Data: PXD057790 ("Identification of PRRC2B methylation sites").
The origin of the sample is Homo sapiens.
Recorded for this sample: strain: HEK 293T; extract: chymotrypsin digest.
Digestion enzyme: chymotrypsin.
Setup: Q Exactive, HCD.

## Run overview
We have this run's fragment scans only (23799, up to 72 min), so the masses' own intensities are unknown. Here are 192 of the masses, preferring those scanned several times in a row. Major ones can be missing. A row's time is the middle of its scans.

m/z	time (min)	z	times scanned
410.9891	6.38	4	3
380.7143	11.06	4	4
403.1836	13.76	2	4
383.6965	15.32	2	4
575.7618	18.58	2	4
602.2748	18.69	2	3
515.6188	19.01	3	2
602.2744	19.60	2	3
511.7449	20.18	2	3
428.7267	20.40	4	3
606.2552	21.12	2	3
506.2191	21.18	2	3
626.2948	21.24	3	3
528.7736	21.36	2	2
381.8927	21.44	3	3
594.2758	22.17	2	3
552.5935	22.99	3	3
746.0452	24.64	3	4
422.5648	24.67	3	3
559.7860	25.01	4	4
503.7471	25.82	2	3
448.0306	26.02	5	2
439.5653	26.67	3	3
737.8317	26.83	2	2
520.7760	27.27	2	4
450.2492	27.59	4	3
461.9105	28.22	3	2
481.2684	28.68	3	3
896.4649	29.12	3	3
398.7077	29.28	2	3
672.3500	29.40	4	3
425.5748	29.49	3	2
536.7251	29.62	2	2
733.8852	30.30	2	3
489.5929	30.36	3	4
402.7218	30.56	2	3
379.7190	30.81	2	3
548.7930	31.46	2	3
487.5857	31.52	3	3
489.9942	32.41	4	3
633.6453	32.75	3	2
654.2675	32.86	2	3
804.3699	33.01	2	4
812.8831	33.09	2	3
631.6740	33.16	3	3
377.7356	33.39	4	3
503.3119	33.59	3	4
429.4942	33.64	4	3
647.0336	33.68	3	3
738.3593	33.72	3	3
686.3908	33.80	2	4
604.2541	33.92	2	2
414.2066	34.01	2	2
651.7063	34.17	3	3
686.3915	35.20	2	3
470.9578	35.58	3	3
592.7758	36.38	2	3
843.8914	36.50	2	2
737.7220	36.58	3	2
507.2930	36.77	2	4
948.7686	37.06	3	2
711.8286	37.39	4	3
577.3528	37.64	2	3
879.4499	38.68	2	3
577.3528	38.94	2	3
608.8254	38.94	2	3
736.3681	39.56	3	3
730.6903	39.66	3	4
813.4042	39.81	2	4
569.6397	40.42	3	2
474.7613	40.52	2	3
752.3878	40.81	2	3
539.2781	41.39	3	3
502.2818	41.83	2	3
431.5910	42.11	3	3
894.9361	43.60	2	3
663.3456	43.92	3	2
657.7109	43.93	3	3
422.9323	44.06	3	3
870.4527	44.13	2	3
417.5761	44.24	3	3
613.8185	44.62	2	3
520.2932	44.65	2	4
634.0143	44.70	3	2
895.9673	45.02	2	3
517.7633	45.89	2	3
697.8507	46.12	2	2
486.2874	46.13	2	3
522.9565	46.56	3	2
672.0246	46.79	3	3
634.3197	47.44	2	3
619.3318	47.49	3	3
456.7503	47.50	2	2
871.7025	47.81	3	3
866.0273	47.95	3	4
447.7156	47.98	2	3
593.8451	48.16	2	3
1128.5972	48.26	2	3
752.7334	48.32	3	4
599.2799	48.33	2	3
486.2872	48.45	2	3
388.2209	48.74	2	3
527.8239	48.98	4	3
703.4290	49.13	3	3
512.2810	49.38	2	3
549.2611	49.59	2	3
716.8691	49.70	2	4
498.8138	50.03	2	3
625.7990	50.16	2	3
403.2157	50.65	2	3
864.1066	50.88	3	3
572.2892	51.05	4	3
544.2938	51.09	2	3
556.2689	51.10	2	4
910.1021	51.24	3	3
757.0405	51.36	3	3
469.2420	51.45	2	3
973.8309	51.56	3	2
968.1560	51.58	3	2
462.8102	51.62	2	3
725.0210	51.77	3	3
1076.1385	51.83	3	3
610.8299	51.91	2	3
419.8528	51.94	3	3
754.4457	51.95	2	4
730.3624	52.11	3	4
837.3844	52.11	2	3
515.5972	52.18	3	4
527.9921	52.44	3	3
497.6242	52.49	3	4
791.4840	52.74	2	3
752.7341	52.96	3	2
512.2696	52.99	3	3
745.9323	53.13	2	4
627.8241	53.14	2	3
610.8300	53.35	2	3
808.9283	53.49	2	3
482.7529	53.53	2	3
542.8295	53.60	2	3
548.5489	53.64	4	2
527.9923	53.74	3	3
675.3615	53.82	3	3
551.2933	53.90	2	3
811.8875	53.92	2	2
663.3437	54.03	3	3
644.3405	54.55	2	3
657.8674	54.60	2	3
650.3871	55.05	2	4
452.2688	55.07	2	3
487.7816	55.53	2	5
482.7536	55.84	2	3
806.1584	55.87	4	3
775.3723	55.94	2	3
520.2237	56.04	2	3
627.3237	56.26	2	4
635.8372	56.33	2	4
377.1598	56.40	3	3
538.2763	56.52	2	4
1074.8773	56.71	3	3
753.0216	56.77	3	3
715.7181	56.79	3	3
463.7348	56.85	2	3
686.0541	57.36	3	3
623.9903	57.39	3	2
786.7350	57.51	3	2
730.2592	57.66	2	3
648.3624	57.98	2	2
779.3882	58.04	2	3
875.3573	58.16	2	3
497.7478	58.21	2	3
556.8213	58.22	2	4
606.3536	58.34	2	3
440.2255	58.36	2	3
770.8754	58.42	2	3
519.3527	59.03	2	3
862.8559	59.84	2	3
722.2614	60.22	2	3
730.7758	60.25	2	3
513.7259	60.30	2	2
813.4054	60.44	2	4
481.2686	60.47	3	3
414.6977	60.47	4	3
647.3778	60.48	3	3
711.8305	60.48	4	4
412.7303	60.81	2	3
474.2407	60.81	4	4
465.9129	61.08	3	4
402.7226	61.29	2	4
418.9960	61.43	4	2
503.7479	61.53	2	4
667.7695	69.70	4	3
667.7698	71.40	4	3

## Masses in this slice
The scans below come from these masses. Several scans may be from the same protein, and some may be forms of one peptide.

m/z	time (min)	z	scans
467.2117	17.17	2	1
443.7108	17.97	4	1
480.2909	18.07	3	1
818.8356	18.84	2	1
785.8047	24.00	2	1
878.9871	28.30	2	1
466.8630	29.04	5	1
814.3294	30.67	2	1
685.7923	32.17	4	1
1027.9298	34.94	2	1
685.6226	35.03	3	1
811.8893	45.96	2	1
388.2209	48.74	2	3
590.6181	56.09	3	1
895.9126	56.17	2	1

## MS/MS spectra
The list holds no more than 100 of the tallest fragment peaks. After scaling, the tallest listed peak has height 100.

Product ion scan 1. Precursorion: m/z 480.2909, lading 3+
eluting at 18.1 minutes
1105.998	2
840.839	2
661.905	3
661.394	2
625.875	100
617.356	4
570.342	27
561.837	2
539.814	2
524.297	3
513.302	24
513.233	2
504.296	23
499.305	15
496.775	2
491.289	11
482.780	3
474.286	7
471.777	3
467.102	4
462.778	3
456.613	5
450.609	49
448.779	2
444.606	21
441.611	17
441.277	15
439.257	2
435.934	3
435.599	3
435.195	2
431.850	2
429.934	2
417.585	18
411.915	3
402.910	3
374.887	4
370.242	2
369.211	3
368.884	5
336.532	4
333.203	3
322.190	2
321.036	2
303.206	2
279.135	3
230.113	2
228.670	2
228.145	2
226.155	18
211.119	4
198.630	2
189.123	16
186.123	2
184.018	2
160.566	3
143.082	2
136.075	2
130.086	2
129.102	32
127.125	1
Fragment matches: b12++ 625.875, b10++ 513.302, b10-H2O++ 504.296, y2 189.123, p-H2O+++ 474.286, y13+++ 456.613, b2-NH3 211.119, b12-NH3++ 617.356, b9++ 462.778, b2 228.145, b7++ 370.242, y6++ 322.190
Likeliest peptide: ARAGKVRGQTPKVA
Probability correct: 99%
Source protein: Ubiquitin-like FUBI-ribosomal protein eS30 fusion protein (FAU, P62861)

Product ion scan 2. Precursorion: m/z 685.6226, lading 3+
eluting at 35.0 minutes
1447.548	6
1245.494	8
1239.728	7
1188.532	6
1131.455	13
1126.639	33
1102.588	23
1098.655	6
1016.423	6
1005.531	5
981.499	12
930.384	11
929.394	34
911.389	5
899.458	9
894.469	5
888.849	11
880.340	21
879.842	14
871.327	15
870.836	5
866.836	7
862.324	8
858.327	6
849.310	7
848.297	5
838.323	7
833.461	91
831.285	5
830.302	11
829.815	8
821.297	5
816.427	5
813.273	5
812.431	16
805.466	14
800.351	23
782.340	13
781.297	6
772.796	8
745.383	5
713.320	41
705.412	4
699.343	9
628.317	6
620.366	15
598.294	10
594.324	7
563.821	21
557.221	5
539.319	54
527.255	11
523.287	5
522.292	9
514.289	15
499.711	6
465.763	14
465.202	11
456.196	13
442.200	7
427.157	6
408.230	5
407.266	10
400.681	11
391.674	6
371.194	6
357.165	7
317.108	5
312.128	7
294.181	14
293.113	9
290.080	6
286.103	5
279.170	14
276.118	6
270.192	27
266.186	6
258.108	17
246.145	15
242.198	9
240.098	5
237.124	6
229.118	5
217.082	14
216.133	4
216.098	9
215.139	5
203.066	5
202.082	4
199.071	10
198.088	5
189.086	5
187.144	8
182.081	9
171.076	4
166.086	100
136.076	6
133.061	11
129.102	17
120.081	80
Fragment matches: y1 166.086, imm. F 120.081, b7 713.320, b9 929.394, b8 800.351, b17-NH3++ 880.340, y2 279.170, b17-H2O++ 879.842, b11 1131.455, b8-H2O 782.340, b9-H2O++ 456.196, b17++ 888.849, b9++ 465.202, b5 527.255, b8++ 400.681, b6 598.294, b15-NH3++ 772.796, b12 1245.494, b16-NH3++ 829.815, b7++ 357.165, b16++ 838.323, b15++ 781.297, b10-H2O++ 499.711, b14 1447.548, b8-H2O++ 391.674, b10 1016.423, internal-SDN 317.108, b9-H2O 911.389, b11-H2O++ 557.221
Likeliest peptide: GPRTDADSESDNSDNNTIF
Probability correct: 99%
Source protein: TATA-binding protein-associated factor 2N (TAF15, Q92804)

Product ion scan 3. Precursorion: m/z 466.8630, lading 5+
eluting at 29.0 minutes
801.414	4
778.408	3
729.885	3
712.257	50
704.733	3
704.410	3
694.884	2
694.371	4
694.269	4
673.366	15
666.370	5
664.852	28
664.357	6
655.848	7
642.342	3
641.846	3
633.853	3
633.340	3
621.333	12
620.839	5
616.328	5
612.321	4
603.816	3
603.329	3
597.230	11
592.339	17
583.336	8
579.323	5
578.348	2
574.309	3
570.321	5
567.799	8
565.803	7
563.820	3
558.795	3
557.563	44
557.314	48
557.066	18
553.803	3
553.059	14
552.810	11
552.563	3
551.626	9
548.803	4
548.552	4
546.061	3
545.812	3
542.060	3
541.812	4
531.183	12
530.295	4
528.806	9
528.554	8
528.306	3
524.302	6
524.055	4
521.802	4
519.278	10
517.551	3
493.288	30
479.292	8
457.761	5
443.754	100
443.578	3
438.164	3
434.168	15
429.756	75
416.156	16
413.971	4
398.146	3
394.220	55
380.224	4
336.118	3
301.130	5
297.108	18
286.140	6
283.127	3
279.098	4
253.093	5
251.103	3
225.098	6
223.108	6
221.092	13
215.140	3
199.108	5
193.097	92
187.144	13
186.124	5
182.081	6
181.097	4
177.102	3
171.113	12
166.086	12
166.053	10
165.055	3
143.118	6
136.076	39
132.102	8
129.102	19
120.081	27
Fragment matches: b7++ 443.754, b6++ 394.220, b8++ 493.288, y13-NH3++ 664.852, imm. F 120.081, b10++ 592.339, y13++ 673.366, b10-H2O++ 583.336, y11-NH3++ 565.803, y13-H2O++ 664.357, y12-NH3++ 616.328, b9++ 541.812, y11++ 574.309, b19+++ 704.410
Likeliest peptide: NRRFVNVVPTFGKKKGPNANS
Probability correct: 90%
Source protein: Ubiquitin-like FUBI-ribosomal protein eS30 fusion protein (FAU, P62861)

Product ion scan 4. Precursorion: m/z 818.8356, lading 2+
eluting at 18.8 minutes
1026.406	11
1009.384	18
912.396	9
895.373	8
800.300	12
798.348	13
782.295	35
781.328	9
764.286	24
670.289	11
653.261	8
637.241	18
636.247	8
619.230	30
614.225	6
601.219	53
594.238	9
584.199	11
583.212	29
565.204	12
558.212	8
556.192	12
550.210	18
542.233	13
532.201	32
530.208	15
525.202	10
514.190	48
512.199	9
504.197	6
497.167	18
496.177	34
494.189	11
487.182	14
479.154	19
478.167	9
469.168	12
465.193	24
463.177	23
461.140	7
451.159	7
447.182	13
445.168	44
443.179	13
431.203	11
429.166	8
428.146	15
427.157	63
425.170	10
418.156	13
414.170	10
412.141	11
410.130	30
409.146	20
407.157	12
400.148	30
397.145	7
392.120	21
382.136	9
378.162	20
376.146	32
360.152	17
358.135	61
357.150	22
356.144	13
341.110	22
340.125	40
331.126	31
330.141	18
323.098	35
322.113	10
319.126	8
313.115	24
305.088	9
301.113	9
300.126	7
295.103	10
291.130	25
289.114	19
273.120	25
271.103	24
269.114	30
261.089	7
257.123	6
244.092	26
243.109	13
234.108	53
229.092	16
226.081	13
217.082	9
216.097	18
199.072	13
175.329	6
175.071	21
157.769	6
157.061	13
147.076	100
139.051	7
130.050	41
Fragment matches: y1 147.076, y2 234.108, y1-NH3 130.050, b3-NH3 340.125, y3-H2O 273.120, y3 291.130, y5 465.193, b3 357.150, y4 378.162, y2-H2O 216.097, y4-H2O 360.152, b2 229.092, y5-H2O 447.182, b5 542.233, b7 798.348, b9-NH3 1026.406, b6 670.289, b5-NH3 525.202, b4 414.170, b8 912.396, b7-NH3 781.328, y2-NH3 217.082, y6 594.238, internal-SSGS 319.126, b8-NH3 895.373, b6-NH3 653.261, b4-NH3 397.145
Likeliest peptide: NNQGQQQNMESSGSQ
Probability correct: 99%
Source protein: TATA-binding protein-associated factor 2N (TAF15, Q92804)

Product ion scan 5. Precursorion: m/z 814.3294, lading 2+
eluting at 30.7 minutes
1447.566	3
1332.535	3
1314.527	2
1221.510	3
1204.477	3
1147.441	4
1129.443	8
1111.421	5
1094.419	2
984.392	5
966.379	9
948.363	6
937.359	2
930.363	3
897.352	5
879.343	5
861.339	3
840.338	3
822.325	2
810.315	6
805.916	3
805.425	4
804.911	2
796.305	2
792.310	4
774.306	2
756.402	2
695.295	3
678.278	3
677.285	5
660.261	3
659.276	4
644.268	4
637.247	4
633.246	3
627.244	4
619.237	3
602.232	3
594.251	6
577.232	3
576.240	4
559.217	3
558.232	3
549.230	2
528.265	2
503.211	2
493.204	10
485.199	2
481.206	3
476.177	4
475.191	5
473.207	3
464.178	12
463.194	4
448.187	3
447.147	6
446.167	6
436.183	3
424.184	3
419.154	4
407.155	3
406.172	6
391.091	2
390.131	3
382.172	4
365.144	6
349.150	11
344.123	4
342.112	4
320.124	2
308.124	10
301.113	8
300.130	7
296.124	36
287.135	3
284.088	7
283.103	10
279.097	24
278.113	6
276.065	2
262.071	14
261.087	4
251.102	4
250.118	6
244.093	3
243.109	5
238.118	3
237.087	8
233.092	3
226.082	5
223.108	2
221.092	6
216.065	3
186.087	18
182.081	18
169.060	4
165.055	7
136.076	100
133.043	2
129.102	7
Fragment matches: imm. Y 136.076, y2 296.124, y2-NH3 279.097, y1 182.081, internal-GQ 186.087, y4-NH3 464.178, internal-YGQ 349.150, b5 493.204, b3 308.124, b10-H2O 966.379, b11-H2O 1129.443, internal-GQN 300.130, y2-H2O 278.113, b8 810.315, b4 365.144, b6 594.251, internal-GY 221.092, y3-H2O 406.172, b10 984.392, b7-H2O 677.285, b9-H2O 879.343, b5-H2O 475.191, b9 897.352, internal-QN 243.109, y4-H2O 463.194, b8-H2O 792.310, b6-H2O 576.240, b5-NH3 476.177, internal-SY 251.102, y5 644.268, b11 1147.441, y5-NH3 627.244, b6-NH3 577.232, y3 424.184, y3-NH3 407.155, y4 481.206, b13 1332.535, internal-GQT 287.135, b7 695.295, internal-SYGQ 436.183, internal-SY-H2O 233.092, b7-NH3 678.278, b12 1204.477, internal-SY-CO 223.108, b13-H2O 1314.527
Likeliest peptide: SGYGQTTDSSYGQNY
Probability correct: 99%
Source protein: TATA-binding protein-associated factor 2N (TAF15, Q92804)

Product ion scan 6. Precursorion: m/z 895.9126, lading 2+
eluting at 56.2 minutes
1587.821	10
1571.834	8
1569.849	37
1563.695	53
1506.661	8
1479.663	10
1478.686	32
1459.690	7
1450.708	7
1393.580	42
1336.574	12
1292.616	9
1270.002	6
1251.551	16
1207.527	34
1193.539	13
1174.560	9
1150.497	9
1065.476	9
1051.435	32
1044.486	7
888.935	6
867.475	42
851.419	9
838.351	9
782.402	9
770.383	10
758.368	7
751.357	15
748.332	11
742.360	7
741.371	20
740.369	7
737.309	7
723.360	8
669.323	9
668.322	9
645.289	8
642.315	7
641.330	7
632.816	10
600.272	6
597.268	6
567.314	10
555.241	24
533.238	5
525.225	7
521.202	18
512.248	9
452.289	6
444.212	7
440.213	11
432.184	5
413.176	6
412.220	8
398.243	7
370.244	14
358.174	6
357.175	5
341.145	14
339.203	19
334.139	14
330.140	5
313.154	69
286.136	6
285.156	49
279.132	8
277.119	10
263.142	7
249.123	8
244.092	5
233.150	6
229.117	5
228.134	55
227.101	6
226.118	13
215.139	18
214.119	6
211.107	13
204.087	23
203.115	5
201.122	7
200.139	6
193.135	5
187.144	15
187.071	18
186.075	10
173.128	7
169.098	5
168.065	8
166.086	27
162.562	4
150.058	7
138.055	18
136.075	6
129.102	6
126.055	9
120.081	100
Fragment matches: imm. F 120.081, y2 313.154, b2 228.134, y15 1563.695, b3 285.156, y13 1393.580, y11 1207.527, y9 1051.435, b15 1478.686, y1 166.086, internal-GE 187.071, internal-GEF 334.139, a4 370.244, b12 1193.539, b2-NH3 211.107, y12 1336.574, internal-EF 277.119, y10 1150.497, b11 1065.476, b13 1292.616, b8-NH3 723.360, internal-EF-CO 249.123, y14 1506.661, b7 641.330, b4 398.243, a2 200.139, internal-GEG 244.092, internal-GLGE 357.175
Likeliest peptide: VQGLGEGVSTDQVGEFF with a sodium ion in place of a proton (+21.982 Da) (unlocalised)
Probability correct: 90%
Source protein: TATA-binding protein-associated factor 2N (TAF15, Q92804)

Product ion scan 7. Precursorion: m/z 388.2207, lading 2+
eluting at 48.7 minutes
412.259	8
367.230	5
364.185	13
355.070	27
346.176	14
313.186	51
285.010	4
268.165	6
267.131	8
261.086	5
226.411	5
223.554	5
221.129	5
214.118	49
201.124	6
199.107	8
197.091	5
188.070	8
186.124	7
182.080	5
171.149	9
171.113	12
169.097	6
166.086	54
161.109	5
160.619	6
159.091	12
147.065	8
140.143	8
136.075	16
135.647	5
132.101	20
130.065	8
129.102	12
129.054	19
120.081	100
Fragment matches: imm. F 120.081, y1 166.086, b3 313.186, b2 214.118, y3-H2O 346.176, y3 364.185, internal-PT-CO 171.113, b4 412.259, y2 267.131, internal-PT 199.107, a2 186.124, b2-NH3 197.091
Likeliest peptide: VNVVPTF
Probability correct: 90%
Source protein: Ubiquitin-like FUBI-ribosomal protein eS30 fusion protein (FAU, P62861)

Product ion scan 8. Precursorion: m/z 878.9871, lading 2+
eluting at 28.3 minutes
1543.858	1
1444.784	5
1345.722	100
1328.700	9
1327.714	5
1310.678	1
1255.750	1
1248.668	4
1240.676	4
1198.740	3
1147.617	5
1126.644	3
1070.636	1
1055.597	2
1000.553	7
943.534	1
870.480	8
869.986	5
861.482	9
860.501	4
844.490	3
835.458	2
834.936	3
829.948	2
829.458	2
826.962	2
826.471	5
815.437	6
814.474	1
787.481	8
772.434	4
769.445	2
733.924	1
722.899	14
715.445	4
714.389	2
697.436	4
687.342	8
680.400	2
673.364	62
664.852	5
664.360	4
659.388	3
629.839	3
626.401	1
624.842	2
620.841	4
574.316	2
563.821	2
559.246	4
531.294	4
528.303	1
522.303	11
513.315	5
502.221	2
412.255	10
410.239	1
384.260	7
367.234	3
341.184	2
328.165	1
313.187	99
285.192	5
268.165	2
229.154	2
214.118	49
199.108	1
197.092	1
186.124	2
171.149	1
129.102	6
Relative to scan 7, the neutral mass is about 981.53 Da heavier. Shared peaks include that scan's b2, b3 and b4. Moved by the same mass: that scan's y1 to 1147.617 (y11 here), y2 to 1248.668 (y12 here), y3 to 1345.722 (y13 here).
Fragment matches: y13 1345.722, b3 313.187, y13++ 673.364, b2 214.118, y14++ 722.899, b4 412.255, y13-NH3 1328.700, y7 687.342, p-NH3++ 870.480, y10 1000.553, a4 384.260, y8 815.437, y14 1444.784, y13-NH3++ 664.852, y13-H2O 1327.714, a3 285.192, p-H2O++ 869.986, y11 1147.617, b16++ 826.471, y12 1248.668, y15++ 772.434, y13-H2O++ 664.360, y6 559.246, internal-PTFGK 531.294, internal-PTFGKK 659.388, b11 1198.740, y16++ 829.458, b15++ 769.445, a2 186.124, y12++ 624.842, y11++ 574.316, y5 502.221, y14-NH3++ 714.389, y9 943.534, internal-NVVP 410.239, y15 1543.858, b2-NH3 197.092, b14++ 733.924, b12 1255.750, internal-PT 199.108, b10 1070.636
Likeliest peptide: VNVVPTFGKKKGPNANS
Probability correct: 99%
Source protein: Ubiquitin-like FUBI-ribosomal protein eS30 fusion protein (FAU, P62861)

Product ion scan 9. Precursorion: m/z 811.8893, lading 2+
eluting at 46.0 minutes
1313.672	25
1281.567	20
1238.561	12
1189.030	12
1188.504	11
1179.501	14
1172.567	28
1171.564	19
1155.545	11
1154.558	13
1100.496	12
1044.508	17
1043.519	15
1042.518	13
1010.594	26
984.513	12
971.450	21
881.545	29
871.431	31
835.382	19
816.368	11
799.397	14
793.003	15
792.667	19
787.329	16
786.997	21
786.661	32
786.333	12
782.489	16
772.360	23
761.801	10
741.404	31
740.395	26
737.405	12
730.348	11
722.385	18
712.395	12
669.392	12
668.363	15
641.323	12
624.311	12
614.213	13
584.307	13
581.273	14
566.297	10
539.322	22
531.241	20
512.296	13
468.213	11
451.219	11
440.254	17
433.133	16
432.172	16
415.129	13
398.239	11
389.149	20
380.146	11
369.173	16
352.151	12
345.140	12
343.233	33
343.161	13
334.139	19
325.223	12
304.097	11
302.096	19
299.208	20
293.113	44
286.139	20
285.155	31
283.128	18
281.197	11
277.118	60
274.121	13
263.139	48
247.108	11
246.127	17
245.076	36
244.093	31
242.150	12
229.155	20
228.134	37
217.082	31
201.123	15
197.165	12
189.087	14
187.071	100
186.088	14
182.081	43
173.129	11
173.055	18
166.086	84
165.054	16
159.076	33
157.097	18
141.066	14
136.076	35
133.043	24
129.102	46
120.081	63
Fragment matches: y1 166.086, imm. F 120.081, y2-H2O 277.118, b2 228.134, internal-GEG 244.093, b3 285.155, b8 isotope 741.404, b12 isotope 1172.567, b8 740.395, internal-EGV 286.139, b12 1171.564, y3-H2O 334.139, b8-H2O 722.385, internal-STDQ 432.172, b6 584.307, internal-DQV 343.161, y3 352.151, b7 641.323, internal-TDQ 345.140, a8 712.395, y4 451.219, b4 398.239, b6-H2O 566.297
Likeliest peptide: VQGLGEGVSTDQVGEF picked at isotope +1
Probability correct: 99%
Source protein: TATA-binding protein-associated factor 2N (TAF15, Q92804)

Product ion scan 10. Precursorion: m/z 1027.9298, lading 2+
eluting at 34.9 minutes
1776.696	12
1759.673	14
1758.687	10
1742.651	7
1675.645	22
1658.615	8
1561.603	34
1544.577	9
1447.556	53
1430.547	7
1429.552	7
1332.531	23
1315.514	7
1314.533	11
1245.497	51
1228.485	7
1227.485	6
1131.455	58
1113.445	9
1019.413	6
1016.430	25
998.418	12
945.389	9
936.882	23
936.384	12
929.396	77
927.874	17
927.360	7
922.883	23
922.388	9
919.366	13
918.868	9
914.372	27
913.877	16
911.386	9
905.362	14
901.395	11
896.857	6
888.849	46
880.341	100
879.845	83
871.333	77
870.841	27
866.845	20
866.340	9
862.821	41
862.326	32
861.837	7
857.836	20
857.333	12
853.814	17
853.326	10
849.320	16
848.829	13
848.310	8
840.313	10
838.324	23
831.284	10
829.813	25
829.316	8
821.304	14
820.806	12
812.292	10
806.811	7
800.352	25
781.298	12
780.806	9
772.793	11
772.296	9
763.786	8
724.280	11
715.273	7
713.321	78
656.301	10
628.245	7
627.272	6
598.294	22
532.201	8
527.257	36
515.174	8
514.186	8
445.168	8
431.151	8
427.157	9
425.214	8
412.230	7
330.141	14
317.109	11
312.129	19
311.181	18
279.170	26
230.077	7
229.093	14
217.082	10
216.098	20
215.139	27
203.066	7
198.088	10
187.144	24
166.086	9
The same neutral mass as scan 2, at another charge and at about the same time. The peaks in common include scan 2's b11, b12, b14, b15++, b16++, b17++, y1 and y2.
Fragment matches: b17-NH3++ 880.341, b17-H2O++ 879.845, b7 713.321, b9 929.396, b11 1131.455, b14 1447.556, b12 1245.497, b17++ 888.849, b5 527.257, b15 1561.603, internal-TI 215.139, y2 279.170, b10 1016.430, b8 800.352, b16-NH3++ 829.813, internal-TI-CO 187.144, b13 1332.531, b18-NH3++ 936.882, b16++ 838.324, b6 598.294, b16 1675.645, internal-NT 216.098, internal-NNT-H2O 312.129, b3 311.181, internal-NNT 330.141, b17-NH3 1759.673, internal-NN 229.093, b10-H2O 998.418, b18-H2O++ 936.384, b15++ 781.298, b17 1776.696, internal-SDN 317.109, b14++ 724.280, a9 901.395, b15-NH3++ 772.793, internal-PRTDAD 656.301, internal-TD 217.082, internal-NT-H2O 198.088, b17-H2O 1758.687, b9-H2O 911.386, b15-NH3 1544.577, b18++ 945.389, b15-H2O++ 772.296, y1 166.086, b11-H2O 1113.445, b16-NH3 1658.615, internal-NSDN 431.151, internal-DNNT 445.168, b16-H2O++ 829.316, b14-H2O isotope 1430.547, b4 412.230, b13-NH3 1315.514, internal-DS 203.066, b12-H2O isotope 1228.485, b14-H2O 1429.552, internal-DN 230.077, b14-H2O++ 715.273, b12-H2O 1227.485, p-NH3++ 1019.413
Likeliest peptide: GPRTDADSESDNSDNNTIF
Probability correct: 99%
Source protein: TATA-binding protein-associated factor 2N (TAF15, Q92804)

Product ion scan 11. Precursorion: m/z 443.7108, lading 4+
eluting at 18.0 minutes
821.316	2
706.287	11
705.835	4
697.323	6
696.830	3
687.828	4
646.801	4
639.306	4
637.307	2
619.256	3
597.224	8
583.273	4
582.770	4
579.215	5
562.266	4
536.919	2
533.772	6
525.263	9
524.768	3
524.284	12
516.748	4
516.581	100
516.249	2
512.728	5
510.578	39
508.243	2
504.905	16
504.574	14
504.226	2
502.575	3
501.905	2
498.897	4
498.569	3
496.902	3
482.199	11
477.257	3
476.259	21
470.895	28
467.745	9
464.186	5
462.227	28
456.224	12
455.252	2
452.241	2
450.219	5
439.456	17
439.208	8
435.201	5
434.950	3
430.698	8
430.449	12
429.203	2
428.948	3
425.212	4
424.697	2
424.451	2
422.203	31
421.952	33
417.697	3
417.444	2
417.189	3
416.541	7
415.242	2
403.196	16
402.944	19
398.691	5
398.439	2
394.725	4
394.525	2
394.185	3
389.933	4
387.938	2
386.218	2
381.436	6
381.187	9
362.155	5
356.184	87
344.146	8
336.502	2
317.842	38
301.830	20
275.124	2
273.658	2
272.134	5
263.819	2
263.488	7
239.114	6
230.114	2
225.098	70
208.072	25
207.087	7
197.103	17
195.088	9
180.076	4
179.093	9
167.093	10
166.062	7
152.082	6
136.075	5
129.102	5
Fragment matches: y12+++ 516.581, y8+++ 356.184, b2 225.098, y7+++ 317.842, y13++++ 421.952, y13++++ isotope 422.203, y11+++ 470.895, y7++ 476.259, a2 197.103, p-NH3++++ 439.456, y4 524.284, internal-HTQD 482.199, b6 706.287, y8-NH3++ 525.263, y7-NH3++ 467.745, p-H2O++++ 439.208, b3-H2O 344.146, b2-H2O 207.087, internal-HT 239.114, y11-NH3++ 697.323, y8++ 533.772, internal-DR 272.134, imm. Y 136.075, b3 362.155, y3 425.212, y13+++ 562.266, y5 639.306, y10-NH3++ 646.801, y11++ 705.835, y9-NH3++ isotope 583.273, y9-NH3++ 582.770, y11-H2O++ 696.830, y8-H2O++ 524.768, internal-HH 275.124, internal-TQ 230.114, b7 821.316, y9+++ 394.525
Likeliest peptide: SHHTQDDRRDVSRY
Probability correct: 99%
Source protein: TATA-binding protein-associated factor 2N (TAF15, Q92804)

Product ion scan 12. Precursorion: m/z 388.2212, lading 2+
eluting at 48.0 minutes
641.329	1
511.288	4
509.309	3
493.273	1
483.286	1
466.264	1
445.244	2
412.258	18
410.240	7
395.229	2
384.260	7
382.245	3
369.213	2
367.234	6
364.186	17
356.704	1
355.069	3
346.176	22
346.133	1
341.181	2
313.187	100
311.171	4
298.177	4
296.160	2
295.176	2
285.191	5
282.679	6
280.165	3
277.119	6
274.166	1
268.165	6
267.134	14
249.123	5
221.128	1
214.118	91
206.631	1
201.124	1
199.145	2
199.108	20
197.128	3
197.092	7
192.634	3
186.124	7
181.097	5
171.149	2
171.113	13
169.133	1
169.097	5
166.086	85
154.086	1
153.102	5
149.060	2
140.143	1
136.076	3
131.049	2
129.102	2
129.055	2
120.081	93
Same precursor as scan 7. The peaks in common include scan 7's b2, b3, b4, y1, y2 and y3.
Fragment matches: b3 313.187, imm. F 120.081, b2 214.118, y1 166.086, y3-H2O 346.176, internal-PT 199.108, b4 412.258, y3 364.186, y2 267.134, internal-PT-CO 171.113, a2 186.124, b2-NH3 197.092, internal-NVVP 410.240, a4 384.260, y2-H2O 249.123, a3 285.191, internal-PT-H2O 181.097, internal-VPT 298.177, internal-VPT-H2O 280.165, internal-VP 197.128, b5 509.309, internal-VV-CO 171.149, b3-H2O 295.176, b3-NH3 296.160, y4-H2O 445.244, internal-VV 199.145, b4-NH3 395.229, internal-VP-CO 169.133
Likeliest peptide: VNVVPTF
Probability correct: 80%
Source protein: Ubiquitin-like FUBI-ribosomal protein eS30 fusion protein (FAU, P62861), if the peptide is right

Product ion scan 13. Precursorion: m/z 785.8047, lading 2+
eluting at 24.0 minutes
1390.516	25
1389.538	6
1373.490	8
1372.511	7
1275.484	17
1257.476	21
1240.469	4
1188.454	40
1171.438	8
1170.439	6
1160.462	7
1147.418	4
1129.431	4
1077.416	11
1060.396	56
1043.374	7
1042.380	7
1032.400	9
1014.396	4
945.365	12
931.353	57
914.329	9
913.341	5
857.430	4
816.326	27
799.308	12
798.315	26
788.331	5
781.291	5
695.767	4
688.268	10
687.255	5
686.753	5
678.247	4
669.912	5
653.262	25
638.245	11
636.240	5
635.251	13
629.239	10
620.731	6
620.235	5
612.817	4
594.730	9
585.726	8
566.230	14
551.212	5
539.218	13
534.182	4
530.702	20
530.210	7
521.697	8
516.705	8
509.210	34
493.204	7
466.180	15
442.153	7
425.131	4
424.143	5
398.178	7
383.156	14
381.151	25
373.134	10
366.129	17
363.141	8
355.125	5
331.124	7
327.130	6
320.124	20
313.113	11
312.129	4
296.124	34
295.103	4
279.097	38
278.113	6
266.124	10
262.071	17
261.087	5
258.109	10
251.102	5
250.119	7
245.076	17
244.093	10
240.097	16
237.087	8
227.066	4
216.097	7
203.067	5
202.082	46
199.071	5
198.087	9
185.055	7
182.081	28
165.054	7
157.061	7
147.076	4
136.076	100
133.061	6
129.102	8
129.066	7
Fragment matches: imm. Y 136.076, b8 931.353, b9 1060.396, internal-SN 202.082, b10 1188.454, y2-NH3 279.097, b4 509.210, y2 296.124, y1 182.081, b7 816.326, b7-H2O 798.315, b6 653.262, b3 381.151, b11-H2O 1257.476, b9++ 530.702, b11 1275.484, internal-DE 245.076, y3-NH3 366.129, internal-EQ-H2O 240.097, b8++ 466.180, b5 566.230, y3 383.156, b6-H2O 635.251, b11++ 638.245, internal-QH 266.124, b11-H2O++ 629.239, internal-DEQ 373.134, internal-EQ 258.109, b2 244.093, b8-NH3 914.329, b10++ 594.730, a9 1032.400, b9-H2O++ 521.697, b3-H2O 363.141, b10-H2O isotope 1171.438, b10-H2O++ 585.726, a2 216.097, y4-H2O 493.204, b12-NH3 1372.511, b9-NH3 1043.374, b9-H2O 1042.380, a10 1160.462, y2-H2O 278.113, b10-H2O 1170.439, b12 1389.538, b12-NH3++ isotope 687.255, b8-H2O 913.341, b12-NH3++ 686.753, a7 788.331, internal-SY 251.102, internal-DEQ-H2O 355.125, b6-NH3 636.240, b2-NH3 227.066
Likeliest peptide: DQHQGSYDEQSNY
Probability correct: 98%
Source protein: TATA-binding protein-associated factor 2N (TAF15, Q92804)

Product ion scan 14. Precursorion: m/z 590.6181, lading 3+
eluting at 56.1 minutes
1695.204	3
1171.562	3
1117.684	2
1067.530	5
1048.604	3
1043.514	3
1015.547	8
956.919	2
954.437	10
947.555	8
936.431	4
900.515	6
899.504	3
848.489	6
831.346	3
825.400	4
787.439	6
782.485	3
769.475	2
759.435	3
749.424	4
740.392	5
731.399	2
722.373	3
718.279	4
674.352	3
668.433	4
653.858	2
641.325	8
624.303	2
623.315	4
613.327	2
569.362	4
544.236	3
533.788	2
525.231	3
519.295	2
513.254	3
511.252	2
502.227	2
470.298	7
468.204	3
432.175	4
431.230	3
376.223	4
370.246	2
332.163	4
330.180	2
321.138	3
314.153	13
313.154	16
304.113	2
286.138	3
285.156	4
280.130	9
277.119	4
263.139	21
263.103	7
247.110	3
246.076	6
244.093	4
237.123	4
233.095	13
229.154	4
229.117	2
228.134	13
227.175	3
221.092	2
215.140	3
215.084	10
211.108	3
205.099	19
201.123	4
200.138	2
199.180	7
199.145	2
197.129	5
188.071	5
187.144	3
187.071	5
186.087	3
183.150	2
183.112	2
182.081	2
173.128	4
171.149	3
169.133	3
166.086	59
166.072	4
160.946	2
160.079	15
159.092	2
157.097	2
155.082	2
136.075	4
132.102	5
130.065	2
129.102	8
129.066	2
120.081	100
Fragment matches: imm. F 120.081, y1 166.086, y2 313.154, b2 228.134, b7 641.325, b8 740.392, internal-GEG 244.093, b7-H2O 623.315, b3 285.156, internal-STDQ 432.175, internal-EGV 286.138, b12 1171.562, b2-NH3 211.108, b7-NH3 624.303, a7 613.327, a2 200.138, internal-STD 304.113
Likeliest peptide: VQGLGEGVSTDQVGEFF picked at isotope +1
Probability correct: 99%
Source protein: TATA-binding protein-associated factor 2N (TAF15, Q92804)

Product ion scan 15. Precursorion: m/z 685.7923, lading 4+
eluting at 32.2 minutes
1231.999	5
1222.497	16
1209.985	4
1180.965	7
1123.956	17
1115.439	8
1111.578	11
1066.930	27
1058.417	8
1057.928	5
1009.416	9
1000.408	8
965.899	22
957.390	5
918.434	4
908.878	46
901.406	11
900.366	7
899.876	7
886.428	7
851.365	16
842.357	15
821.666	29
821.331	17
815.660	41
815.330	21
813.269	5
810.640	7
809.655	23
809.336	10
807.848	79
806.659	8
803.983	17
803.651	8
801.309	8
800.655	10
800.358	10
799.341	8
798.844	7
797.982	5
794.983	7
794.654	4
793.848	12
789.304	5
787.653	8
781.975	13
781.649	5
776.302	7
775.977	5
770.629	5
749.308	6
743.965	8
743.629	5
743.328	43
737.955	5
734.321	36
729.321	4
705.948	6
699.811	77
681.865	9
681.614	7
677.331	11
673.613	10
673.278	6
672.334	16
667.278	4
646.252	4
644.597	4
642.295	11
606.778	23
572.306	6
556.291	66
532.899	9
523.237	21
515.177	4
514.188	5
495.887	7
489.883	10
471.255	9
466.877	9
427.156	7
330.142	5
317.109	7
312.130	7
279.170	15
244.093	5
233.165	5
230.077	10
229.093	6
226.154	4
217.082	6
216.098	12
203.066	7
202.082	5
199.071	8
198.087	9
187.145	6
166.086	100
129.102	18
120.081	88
Compared with scan 2, the neutral mass is about 685.29 Da heavier. Shared peaks include scan 2's y1 and y2. Shifted by that mass, divided by the ion's charge: that scan's b7++ to 699.811 (b13++ here), b9++ to 807.848 (b15++ here), b15++ to 1123.956 (b21++ here), b16++ to 1180.965 (b22++ here).
Fragment matches: y1 166.086, imm. F 120.081, b15++ 807.848, b13++ 699.811, b17++ 908.878, b7 743.328, b14-H2O++ 734.321, b23+++ isotope 821.666, b20++ 1066.930, b11++ 606.778, b18++ 965.899, b5 523.237, b23+++ 821.331, b21++ 1123.956, b16++ 851.365, b23-H2O++ 1222.497, y2 279.170, b16-H2O++ 842.357, internal-NT 216.098, b12++ 642.295, b19+++ isotope 673.613, internal-DN 230.077, b19++ 1009.416, internal-NT-H2O 198.087, b13+++ 466.877, b19-H2O++ 1000.408, b20-NH3++ 1058.417, b21-NH3++ 1115.439, internal-TD-H2O 199.071, b22+++ 787.653, b15-NH3++ 799.341, b22++ 1180.965, b17-NH3++ 900.366, b17-H2O++ 899.876, internal-DS 203.066, internal-NNT-H2O 312.130, internal-SDN 317.109, b15-H2O++ 798.844, b14+++ 495.887, b19+++ 673.278, internal-NN 229.093, internal-TD 217.082, internal-NS 202.082, b18-NH3++ 957.390, internal-NNT 330.142, b20-H2O++ 1057.928
Likeliest peptide: GGHRDYGPRTDADSESDNSDNNTIF
Probability correct: 99%
Source protein: TATA-binding protein-associated factor 2N (TAF15, Q92804)

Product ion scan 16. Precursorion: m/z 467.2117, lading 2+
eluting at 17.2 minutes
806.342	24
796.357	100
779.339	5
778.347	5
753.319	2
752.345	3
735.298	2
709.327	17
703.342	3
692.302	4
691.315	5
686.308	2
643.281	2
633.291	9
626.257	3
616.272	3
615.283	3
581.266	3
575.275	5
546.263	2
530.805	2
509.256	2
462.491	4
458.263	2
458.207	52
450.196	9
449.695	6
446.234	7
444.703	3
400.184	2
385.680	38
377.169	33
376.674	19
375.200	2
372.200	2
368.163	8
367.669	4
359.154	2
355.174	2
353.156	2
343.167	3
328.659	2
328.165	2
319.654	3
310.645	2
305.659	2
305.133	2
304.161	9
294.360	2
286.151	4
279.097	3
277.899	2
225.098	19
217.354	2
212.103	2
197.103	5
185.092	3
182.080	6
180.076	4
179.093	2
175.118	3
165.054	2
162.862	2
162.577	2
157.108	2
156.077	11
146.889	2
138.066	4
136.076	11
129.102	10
Fragment matches: y6 796.357, p-H2O++ 458.207, b2 225.098, b6++ 376.674, y5 709.327, imm. Y 136.076, b6-NH3++ 368.163, y1 182.080, y6-H2O 778.347, y5-H2O 691.315, a2 197.103, y6-NH3 779.339, y5-NH3 692.302, b6-H2O++ 367.669, internal-RE 286.151, b6 752.345, b5++ 319.654, y4 581.266, y2-NH3 279.097, internal-SQR 372.200, b4 509.256, b3 353.156, b5-H2O++ 310.645
Likeliest peptide: HSQRENY
Probability correct: 99%
Source protein: TATA-binding protein-associated factor 2N (TAF15, Q92804)

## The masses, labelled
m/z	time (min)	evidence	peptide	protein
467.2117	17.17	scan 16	HSQRENY	TAF15
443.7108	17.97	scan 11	SHHTQDDRRDVSRY	TAF15
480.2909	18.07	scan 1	ARAGKVRGQTPKVA	FAU
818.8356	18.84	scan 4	NNQGQQQNMESSGSQ	TAF15
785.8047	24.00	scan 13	DQHQGSYDEQSNY	TAF15
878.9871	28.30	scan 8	VNVVPTFGKKKGPNANS	FAU
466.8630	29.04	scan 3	NRRFVNVVPTFGKKKGPNANS	FAU
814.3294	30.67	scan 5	SGYGQTTDSSYGQNY	TAF15
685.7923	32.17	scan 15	GGHRDYGPRTDADSESDNSDNNTIF	TAF15
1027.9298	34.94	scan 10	GPRTDADSESDNSDNNTIF	TAF15
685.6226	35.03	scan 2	GPRTDADSESDNSDNNTIF	TAF15
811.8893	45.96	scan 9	VQGLGEGVSTDQVGEF picked at isotope +1	TAF15
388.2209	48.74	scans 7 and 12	VNVVPTF	FAU
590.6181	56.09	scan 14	VQGLGEGVSTDQVGEFF picked at isotope +1	TAF15
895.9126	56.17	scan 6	VQGLGEGVSTDQVGEFF + a sodium ion in place of a proton (+21.982 Da) (site open)	TAF15

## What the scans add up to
- Scans 1, 3, 7 and 8: 4 peptides of Ubiquitin-like FUBI-ribosomal protein eS30 fusion protein (FAU, P62861). These scans cover residues 81-94 and 113-133 of its 133 residues. Scan 12 may belong here too.
- Scans 2, 4, 5, 6, 9, 10, 11, 13, 14, 15 and 16: 9 peptides of TATA-binding protein-associated factor 2N (TAF15, Q92804). These scans cover residues 36-50, 84-98, 123-135, 150-170 and 213-254 of its 592 residues.